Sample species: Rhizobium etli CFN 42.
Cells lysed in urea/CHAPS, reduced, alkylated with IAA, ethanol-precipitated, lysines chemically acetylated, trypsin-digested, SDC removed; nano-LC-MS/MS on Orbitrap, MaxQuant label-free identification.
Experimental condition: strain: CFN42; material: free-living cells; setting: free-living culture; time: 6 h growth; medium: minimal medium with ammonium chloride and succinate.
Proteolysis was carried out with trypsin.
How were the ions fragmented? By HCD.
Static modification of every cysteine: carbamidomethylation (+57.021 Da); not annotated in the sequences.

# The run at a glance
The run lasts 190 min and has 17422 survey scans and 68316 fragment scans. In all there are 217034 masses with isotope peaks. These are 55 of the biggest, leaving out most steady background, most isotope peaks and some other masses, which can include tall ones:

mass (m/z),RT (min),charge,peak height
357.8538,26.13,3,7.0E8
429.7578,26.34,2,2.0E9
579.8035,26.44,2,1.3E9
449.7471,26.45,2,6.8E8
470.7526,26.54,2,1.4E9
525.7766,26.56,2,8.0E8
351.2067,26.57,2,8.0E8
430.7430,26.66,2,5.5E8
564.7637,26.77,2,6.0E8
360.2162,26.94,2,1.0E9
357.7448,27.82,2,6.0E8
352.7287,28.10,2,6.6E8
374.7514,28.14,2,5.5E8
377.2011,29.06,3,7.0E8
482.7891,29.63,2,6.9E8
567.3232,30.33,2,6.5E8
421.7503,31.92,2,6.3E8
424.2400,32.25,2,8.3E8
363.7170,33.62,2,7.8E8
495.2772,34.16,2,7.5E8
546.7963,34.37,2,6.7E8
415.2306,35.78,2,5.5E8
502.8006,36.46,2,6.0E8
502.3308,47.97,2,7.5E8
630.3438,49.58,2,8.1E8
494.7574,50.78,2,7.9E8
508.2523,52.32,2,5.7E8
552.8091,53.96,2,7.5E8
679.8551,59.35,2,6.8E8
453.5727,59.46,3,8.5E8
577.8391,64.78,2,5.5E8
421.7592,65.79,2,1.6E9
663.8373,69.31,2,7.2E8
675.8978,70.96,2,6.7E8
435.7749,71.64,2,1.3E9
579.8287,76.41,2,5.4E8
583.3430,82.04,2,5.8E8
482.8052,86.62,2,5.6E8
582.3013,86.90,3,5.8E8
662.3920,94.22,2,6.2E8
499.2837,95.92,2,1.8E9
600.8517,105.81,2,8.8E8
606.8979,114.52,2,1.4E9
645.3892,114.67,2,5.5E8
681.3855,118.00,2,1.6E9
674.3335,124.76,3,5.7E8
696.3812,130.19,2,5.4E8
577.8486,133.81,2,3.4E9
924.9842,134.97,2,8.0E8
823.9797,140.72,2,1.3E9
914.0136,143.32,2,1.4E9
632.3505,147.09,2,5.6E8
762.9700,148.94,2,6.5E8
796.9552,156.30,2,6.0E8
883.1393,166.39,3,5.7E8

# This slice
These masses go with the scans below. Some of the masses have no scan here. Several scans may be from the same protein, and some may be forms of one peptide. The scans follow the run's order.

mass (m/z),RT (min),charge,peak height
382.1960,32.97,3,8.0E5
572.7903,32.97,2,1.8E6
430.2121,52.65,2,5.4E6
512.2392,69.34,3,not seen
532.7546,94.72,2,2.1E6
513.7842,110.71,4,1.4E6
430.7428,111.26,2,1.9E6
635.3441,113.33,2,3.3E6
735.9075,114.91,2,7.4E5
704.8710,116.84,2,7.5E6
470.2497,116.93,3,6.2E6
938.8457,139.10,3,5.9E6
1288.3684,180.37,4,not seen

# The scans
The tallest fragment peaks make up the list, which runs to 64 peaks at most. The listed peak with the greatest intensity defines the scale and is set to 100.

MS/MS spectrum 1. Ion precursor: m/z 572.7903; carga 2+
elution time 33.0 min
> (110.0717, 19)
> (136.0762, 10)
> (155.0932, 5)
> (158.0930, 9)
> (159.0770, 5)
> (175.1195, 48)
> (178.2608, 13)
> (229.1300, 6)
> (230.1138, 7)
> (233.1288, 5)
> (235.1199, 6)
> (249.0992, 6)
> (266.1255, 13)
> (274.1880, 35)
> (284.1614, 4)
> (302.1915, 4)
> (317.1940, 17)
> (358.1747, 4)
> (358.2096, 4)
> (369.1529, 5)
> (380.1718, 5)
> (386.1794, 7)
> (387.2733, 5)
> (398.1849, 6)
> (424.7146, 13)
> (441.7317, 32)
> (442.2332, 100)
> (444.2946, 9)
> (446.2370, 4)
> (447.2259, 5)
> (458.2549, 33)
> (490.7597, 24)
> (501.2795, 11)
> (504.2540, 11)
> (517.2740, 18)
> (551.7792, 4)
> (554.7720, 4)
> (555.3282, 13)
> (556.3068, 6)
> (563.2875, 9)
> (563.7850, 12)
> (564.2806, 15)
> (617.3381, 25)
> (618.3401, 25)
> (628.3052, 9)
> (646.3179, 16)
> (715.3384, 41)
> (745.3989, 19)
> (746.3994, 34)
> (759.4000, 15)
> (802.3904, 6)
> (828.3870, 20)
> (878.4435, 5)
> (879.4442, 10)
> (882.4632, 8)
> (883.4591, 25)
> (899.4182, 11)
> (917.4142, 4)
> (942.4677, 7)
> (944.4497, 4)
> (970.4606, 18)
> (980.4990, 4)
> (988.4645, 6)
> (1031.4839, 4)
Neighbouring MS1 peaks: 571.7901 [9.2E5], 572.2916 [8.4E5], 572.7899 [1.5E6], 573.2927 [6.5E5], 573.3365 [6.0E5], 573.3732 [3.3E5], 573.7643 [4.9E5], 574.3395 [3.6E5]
Possible sequences:
* GGDRLEAEAAR, 0.99
Annotated peaks: 175.1195 is y1 | 317.1940 is y3 | 446.2370 is y4 | 517.2740 is y5 | 646.3179 is y6 | 759.4000 is y7 | 458.2549 is y8^2 | 386.1794 is b4 | 628.3052 is b6 | 828.3870 is b8 | 899.4182 is b9 | 970.4606 is b10 | 158.0930 is y1-17 | 229.1300 is y2-17 | 369.1529 is b4-17 | 942.4677 is a10 | 563.7850 is prec-18^2 | 564.2806 is prec-17^2

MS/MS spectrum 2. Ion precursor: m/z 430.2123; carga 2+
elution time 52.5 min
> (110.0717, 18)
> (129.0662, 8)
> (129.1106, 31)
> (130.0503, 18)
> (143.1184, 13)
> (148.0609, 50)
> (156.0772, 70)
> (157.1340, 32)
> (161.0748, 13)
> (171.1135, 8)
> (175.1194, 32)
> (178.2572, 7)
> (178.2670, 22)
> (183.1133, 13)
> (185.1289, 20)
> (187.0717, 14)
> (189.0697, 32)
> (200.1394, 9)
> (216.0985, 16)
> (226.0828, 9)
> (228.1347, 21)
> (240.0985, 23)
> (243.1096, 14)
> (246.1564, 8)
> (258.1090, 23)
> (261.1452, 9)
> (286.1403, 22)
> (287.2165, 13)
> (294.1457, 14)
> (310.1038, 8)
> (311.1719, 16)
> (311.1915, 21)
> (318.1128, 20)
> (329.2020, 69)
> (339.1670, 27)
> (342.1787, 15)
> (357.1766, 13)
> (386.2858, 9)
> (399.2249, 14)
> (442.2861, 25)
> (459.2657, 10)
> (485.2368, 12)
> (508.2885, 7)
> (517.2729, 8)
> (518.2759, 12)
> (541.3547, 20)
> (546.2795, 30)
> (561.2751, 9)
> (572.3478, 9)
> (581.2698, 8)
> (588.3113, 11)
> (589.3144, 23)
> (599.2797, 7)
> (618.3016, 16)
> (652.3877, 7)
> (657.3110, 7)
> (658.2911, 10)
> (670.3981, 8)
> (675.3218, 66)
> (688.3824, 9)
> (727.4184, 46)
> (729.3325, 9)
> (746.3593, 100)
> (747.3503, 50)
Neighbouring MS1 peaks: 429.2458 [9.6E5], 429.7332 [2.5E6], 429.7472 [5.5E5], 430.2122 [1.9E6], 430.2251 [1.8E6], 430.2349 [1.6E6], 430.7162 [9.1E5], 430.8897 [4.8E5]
Possible sequences:
* EQVQNLE, 0.75
Annotated peaks: 148.0609 is y1 | 261.1452 is y2 | 258.1090 is b2 | 357.1766 is b3 | 485.2368 is b4 | 599.2797 is b5 | 130.0503 is y1-18 | 240.0985 is b2-18 | 339.1670 is b3-18 | 581.2698 is b5-18

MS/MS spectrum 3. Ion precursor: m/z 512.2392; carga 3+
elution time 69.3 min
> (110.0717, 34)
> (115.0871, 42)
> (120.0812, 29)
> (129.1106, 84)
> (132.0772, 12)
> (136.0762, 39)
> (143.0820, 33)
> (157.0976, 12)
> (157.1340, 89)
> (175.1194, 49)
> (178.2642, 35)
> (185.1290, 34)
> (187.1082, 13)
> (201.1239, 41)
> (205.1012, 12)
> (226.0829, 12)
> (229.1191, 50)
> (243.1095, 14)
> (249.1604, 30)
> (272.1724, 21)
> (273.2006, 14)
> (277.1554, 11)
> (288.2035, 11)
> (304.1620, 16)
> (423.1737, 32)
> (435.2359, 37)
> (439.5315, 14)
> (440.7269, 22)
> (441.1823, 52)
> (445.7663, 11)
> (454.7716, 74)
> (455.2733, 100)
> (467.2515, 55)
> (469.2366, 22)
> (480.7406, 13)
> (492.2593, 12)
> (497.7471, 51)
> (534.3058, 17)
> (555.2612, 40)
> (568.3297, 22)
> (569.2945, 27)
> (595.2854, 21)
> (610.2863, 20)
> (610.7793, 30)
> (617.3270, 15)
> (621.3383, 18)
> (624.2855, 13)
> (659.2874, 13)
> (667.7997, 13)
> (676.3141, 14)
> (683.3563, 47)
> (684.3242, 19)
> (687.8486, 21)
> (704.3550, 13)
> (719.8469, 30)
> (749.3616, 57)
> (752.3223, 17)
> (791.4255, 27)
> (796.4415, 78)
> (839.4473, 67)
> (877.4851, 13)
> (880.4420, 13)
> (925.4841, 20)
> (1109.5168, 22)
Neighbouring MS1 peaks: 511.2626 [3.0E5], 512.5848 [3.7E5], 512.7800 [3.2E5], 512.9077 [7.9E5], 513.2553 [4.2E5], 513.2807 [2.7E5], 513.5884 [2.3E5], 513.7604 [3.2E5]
Possible sequences: not identified

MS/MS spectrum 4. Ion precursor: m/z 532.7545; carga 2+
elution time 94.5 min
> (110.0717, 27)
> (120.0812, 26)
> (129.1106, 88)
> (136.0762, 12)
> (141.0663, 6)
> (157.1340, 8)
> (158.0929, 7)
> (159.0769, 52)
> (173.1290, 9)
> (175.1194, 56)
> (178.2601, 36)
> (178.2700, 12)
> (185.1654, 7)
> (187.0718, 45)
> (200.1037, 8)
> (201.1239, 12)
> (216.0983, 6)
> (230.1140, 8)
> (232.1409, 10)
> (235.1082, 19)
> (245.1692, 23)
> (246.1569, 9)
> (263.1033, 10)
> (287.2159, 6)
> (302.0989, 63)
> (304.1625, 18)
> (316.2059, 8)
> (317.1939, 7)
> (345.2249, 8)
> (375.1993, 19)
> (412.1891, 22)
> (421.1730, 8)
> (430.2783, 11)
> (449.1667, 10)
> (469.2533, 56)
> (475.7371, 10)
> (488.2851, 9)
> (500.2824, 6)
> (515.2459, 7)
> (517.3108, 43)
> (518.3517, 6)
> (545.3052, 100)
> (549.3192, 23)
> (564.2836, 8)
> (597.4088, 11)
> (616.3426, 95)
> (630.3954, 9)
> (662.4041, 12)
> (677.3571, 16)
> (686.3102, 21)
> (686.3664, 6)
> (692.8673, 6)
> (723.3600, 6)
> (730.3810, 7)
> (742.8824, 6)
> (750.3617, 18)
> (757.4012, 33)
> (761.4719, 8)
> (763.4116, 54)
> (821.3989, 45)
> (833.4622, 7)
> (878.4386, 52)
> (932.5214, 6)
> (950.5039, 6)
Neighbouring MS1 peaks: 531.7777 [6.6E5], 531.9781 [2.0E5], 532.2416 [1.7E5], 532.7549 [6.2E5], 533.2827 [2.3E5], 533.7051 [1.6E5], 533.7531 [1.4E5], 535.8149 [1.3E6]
Possible sequences:
* DADFAGLAER, 0.99
Annotated peaks: 175.1194 is y1 | 304.1625 is y2 | 375.1993 is y3 | 488.2851 is y4 | 545.3052 is y5 | 616.3426 is y6 | 763.4116 is y7 | 878.4386 is y8 | 187.0718 is b2 | 302.0989 is b3 | 449.1667 is b4 | 158.0929 is y1-17 | 159.0769 is a2 | 421.1730 is a4 | 235.1082 is int(DF-28) | 263.1033 is int(DF) | 120.0812 is imm(F)

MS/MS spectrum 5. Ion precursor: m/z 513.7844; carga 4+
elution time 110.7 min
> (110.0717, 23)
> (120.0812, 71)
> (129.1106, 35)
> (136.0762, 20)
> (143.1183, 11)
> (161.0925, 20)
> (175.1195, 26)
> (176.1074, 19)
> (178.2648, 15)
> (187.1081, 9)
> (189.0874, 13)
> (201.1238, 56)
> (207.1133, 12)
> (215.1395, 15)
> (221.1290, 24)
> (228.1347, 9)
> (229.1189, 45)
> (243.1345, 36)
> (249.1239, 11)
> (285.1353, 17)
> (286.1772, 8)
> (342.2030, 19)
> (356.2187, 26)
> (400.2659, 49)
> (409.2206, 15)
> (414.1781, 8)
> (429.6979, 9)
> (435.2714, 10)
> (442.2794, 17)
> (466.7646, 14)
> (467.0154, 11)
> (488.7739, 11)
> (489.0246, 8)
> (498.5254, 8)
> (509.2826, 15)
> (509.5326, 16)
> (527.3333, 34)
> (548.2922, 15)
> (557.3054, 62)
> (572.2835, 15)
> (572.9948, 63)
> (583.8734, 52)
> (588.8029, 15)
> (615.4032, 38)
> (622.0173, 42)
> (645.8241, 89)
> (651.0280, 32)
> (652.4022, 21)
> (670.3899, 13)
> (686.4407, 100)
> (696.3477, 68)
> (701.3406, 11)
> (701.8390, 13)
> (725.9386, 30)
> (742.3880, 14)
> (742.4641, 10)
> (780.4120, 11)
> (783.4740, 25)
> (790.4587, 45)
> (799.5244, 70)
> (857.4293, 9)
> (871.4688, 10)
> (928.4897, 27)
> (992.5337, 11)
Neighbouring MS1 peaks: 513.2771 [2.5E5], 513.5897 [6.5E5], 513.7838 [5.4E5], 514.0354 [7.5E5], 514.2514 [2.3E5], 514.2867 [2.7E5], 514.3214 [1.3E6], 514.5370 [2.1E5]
Possible sequences:
* TSFHEFHLLRPNLALTR, 0.99
Annotated peaks: 175.1195 is y1 | 527.3333 is y9^2 | 583.8734 is y10^2 | 652.4022 is y11^2 | 435.2714 is y11^3 | 725.9386 is y12^2 | 790.4587 is y13^2 | 572.9948 is y14^3 | 622.0173 is y15^3 | 466.7646 is y15^4 | 651.0280 is y16^3 | 189.0874 is b2 | 442.2794 is y4-18 | 670.3899 is y6-17 | 161.0925 is a2 | 509.2826 is prec-18^4 | 509.5326 is prec-17^4 | 286.1772 is int(ALT) | 414.1781 is int(FHE) | 110.0717 is imm(H) | 120.0812 is imm(F) | 467.0154 is y15^4+i

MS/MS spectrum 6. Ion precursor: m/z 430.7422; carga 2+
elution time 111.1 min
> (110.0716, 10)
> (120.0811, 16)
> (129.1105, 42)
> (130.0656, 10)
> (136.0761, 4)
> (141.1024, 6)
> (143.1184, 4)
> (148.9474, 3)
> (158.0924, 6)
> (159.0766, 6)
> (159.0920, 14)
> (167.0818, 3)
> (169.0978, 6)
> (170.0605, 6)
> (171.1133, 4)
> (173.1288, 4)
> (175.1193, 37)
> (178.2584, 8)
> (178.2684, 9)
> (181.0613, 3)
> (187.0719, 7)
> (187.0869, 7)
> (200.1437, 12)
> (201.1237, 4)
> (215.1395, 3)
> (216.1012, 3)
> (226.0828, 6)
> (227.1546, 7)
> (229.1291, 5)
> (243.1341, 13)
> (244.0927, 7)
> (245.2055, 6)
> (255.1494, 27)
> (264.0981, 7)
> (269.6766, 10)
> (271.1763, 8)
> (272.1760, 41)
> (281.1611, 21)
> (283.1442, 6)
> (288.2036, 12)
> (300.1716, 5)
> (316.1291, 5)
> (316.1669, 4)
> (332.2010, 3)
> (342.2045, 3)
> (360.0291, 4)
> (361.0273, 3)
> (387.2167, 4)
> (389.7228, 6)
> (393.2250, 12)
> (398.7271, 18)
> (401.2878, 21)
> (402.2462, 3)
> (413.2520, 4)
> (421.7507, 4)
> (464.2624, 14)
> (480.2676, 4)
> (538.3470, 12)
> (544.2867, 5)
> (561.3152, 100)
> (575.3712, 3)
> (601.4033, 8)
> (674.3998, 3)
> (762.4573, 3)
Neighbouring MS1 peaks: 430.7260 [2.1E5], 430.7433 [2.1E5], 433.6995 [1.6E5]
Possible sequences:
* WLPAFAR, 0.99
Annotated peaks: 175.1193 is y1 | 393.2250 is y3 | 464.2624 is y4 | 561.3152 is y5 | 281.1611 is y5^2 | 674.3998 is y6 | 300.1716 is b2 | 158.0924 is y1-17 | 229.1291 is y2-17 | 544.2867 is y5-17 | 272.1760 is a2 | 141.1024 is int(PA-28) | 169.0978 is int(PA) | 316.1669 is int(PAF) | 120.0811 is imm(F) | 159.0920 is imm(W)

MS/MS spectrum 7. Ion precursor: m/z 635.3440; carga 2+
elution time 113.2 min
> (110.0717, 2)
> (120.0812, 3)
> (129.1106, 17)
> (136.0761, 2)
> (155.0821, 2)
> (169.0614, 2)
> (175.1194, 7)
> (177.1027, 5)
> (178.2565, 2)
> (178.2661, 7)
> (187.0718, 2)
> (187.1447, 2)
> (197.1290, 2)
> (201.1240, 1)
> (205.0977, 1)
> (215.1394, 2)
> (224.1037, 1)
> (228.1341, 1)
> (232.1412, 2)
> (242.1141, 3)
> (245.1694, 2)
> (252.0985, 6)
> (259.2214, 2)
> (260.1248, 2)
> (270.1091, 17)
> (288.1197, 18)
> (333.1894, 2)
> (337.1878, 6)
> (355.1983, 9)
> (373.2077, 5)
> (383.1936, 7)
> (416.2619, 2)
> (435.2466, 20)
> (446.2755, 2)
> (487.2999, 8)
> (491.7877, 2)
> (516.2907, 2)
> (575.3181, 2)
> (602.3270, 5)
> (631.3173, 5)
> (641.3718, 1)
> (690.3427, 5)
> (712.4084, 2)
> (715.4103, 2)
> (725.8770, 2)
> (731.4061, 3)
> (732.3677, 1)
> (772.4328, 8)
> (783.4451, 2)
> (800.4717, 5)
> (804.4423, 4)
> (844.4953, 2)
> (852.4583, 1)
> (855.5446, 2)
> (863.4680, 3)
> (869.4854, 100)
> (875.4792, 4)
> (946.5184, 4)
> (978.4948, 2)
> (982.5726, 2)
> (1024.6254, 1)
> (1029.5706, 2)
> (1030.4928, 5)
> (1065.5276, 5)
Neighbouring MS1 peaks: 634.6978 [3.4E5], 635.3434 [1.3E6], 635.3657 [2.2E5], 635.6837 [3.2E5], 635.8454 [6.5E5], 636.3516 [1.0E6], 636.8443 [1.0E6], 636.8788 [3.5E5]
Possible sequences:
* EGTIPGIDAGALR, 0.99
Annotated peaks: 175.1194 is y1 | 416.2619 is y4 | 487.2999 is y5 | 602.3270 is y6 | 715.4103 is y7 | 772.4328 is y8 | 869.4854 is y9 | 435.2466 is y9^2 | 982.5726 is y10 | 491.7877 is y10^2 | 187.0718 is b2 | 288.1197 is b3 | 852.4583 is y9-17 | 169.0614 is b2-18 | 270.1091 is b3-18 | 383.1936 is b4-18 | 260.1248 is a3 | 155.0821 is int(PG) | 187.1447 is int(TI-28) | 197.1290 is int(TI-18) | 215.1394 is int(TI)

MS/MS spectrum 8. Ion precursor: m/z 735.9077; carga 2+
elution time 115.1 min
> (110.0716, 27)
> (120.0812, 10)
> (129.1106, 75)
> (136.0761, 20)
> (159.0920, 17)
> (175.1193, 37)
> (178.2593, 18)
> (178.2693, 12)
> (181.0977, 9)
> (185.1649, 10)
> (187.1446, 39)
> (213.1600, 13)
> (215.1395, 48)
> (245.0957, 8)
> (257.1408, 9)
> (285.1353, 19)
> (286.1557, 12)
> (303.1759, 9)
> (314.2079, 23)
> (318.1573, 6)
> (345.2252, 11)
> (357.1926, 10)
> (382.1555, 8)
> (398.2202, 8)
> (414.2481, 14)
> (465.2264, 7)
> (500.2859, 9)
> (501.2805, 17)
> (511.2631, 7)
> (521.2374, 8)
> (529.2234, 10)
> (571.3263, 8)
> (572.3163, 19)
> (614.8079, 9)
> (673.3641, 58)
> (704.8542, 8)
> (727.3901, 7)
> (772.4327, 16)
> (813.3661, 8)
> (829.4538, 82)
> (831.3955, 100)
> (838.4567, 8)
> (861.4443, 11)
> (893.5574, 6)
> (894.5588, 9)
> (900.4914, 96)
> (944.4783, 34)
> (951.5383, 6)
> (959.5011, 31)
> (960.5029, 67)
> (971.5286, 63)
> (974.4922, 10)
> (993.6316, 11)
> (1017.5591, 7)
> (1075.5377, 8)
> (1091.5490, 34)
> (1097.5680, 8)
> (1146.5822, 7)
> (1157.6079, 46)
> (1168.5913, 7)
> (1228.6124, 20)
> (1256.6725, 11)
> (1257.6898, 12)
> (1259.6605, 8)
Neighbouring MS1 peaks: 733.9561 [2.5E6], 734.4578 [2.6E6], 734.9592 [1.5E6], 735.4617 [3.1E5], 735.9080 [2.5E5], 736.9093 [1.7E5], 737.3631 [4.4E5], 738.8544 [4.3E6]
Possible sequences:
* TIVWAAGVTASPAAR, 0.99
Annotated peaks: 175.1193 is y1 | 414.2481 is y4 | 501.2805 is y5 | 572.3163 is y6 | 673.3641 is y7 | 772.4327 is y8 | 829.4538 is y9 | 900.4914 is y10 | 971.5286 is y11 | 1157.6079 is y12 | 1256.6725 is y13 | 215.1395 is b2 | 314.2079 is b3 | 500.2859 is b4 | 571.3263 is b5 | 187.1446 is a2 | 727.3901 is prec-17^2 | 286.1557 is int(VW) | 357.1926 is int(VWA) | 159.0920 is imm(W)
Probable second peptide in the scan: LVIATNENDILTR (2+, m/z 736.41): 213.1600 is b2 | 974.4922 is y8 | 1075.5377 is y9 | 1146.5822 is y10 | 1259.6605 is y11

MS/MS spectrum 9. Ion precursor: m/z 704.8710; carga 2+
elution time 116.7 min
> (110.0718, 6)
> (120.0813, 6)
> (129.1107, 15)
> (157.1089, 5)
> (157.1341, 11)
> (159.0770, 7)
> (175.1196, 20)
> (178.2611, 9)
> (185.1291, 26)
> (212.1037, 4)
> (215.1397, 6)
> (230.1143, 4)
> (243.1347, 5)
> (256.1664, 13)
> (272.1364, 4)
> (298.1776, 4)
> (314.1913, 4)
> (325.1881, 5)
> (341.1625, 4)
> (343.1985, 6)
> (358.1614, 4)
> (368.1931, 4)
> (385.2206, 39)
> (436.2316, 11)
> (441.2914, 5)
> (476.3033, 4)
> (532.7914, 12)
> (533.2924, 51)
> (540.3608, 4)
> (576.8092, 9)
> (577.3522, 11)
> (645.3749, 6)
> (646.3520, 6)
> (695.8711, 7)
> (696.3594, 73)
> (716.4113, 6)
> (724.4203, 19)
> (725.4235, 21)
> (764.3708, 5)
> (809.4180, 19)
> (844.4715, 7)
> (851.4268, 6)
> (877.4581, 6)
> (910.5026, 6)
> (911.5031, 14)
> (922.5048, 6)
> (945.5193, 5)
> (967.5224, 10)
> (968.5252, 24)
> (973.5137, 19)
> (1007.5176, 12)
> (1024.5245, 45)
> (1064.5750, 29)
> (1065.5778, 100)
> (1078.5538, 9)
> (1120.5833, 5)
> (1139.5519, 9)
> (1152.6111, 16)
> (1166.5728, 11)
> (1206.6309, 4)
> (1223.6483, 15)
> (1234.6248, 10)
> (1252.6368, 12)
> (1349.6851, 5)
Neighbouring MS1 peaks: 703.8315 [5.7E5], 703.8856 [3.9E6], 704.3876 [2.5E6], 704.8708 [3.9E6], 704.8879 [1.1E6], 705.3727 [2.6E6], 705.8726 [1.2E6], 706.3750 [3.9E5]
Possible sequences:
* RLDFLAQEFNR, 0.99
Annotated peaks: 175.1196 is y1 | 436.2316 is y3 | 764.3708 is y6 | 877.4581 is y7 | 1024.5245 is y8 | 1139.5519 is y9 | 1252.6368 is y10 | 385.2206 is b3 | 645.3749 is b5 | 716.4113 is b6 | 844.4715 is b7 | 973.5137 is b8 | 1120.5833 is b9 | 1234.6248 is b10 | 157.1089 is y1-18 | 272.1364 is y2-17 | 368.1931 is b3-17 | 945.5193 is a8 | 1206.6309 is a10 | 695.8711 is prec-18^2 | 696.3594 is prec-17^2 | 120.0813 is imm(F)
Probable second peptide in the scan: LEDEIYTLAGER (2+, m/z 704.85): 243.1347 is b2 | 358.1614 is b3 | 646.3520 is y6 | 809.4180 is y7 | 922.5048 is y8 | 1166.5728 is y10

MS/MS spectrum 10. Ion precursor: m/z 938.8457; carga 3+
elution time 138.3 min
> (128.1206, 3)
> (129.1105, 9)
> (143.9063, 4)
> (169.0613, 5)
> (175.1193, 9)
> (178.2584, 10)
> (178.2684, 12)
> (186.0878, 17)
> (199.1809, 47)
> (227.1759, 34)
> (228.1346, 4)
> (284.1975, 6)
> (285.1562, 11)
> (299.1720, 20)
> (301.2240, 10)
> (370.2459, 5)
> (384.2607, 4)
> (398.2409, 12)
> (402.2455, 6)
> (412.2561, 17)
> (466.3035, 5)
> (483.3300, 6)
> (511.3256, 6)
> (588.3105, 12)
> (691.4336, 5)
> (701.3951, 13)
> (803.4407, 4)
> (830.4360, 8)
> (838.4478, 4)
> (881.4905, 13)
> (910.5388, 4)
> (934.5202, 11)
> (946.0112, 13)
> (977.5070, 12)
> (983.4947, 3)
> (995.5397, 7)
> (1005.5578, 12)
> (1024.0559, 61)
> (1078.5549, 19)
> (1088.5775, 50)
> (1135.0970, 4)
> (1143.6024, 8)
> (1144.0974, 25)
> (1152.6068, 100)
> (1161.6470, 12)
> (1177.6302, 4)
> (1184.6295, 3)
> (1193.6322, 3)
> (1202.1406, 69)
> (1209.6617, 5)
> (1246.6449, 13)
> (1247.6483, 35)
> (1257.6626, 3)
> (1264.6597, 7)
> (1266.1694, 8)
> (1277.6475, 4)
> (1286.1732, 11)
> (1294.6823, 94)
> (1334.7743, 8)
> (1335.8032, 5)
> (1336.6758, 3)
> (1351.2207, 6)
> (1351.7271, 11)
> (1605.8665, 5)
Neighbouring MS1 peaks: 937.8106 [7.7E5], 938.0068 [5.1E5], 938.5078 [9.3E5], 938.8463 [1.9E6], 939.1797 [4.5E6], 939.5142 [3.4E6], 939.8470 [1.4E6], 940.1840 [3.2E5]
Possible sequences: not identified

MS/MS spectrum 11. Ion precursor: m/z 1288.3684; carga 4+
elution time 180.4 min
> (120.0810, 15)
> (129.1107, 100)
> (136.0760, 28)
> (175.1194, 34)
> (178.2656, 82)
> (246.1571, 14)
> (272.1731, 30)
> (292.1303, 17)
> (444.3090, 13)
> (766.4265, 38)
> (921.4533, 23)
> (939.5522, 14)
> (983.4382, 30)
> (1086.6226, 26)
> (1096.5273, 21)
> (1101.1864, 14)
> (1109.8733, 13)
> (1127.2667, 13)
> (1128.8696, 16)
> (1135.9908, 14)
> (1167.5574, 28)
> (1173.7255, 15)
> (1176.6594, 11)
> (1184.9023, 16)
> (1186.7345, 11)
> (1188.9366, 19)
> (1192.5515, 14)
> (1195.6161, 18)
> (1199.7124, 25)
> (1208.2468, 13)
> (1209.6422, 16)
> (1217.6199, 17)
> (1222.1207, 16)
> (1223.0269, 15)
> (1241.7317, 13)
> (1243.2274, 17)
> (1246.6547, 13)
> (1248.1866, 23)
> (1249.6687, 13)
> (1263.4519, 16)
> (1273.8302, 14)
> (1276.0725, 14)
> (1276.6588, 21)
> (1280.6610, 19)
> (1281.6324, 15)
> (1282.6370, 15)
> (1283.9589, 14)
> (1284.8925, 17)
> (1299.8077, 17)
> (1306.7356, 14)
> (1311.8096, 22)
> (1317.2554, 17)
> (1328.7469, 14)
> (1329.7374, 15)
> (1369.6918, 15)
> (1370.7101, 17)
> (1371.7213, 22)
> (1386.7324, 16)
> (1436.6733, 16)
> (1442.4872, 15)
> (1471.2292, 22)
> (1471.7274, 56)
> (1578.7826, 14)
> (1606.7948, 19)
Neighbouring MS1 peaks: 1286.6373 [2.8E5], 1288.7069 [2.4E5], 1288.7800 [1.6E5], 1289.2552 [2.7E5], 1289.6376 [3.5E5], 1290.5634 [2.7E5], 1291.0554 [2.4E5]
Possible sequences: no peptide assigned

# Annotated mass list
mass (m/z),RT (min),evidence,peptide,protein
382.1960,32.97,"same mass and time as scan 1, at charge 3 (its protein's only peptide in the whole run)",GGDRLEAEAAR,Probable short-chain alcohol dehydrogenase protein (Q2K4V8) (rests on one peptide)
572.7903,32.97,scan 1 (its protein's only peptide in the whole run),GGDRLEAEAAR,Probable short-chain alcohol dehydrogenase protein (Q2K4V8) (rests on one peptide)
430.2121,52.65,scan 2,EQVQNLE (uncertain),"Hypothetical conserved protein (Q2KA86), if the peptide is right"
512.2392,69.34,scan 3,no label,-
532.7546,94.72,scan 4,DADFAGLAER,Hypothetical conserved membrane protein (Q2KCA2)
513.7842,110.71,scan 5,TSFHEFHLLRPNLALTR,Hypothetical conserved membrane protein (Q2KCA2)
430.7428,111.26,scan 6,WLPAFAR,Hypothetical conserved membrane protein (Q2KCA2)
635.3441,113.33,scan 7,EGTIPGIDAGALR,Hypothetical conserved membrane protein (Q2KCA2)
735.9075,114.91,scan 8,TIVWAAGVTASPAAR,ndhch
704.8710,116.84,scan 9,RLDFLAQEFNR,Hypothetical conserved protein (Q2KA86)
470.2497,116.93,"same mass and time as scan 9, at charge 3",RLDFLAQEFNR,Hypothetical conserved protein (Q2KA86)
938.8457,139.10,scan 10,no label,-
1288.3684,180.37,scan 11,no label,-

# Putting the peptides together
- Scans 4, 5, 6 and 7: 4 peptides of Hypothetical conserved membrane protein (RHE_CH00718, Q2KCA2). These scans cover residues 19-25, 124-140, 459-468 and 510-522 of its 630 residues.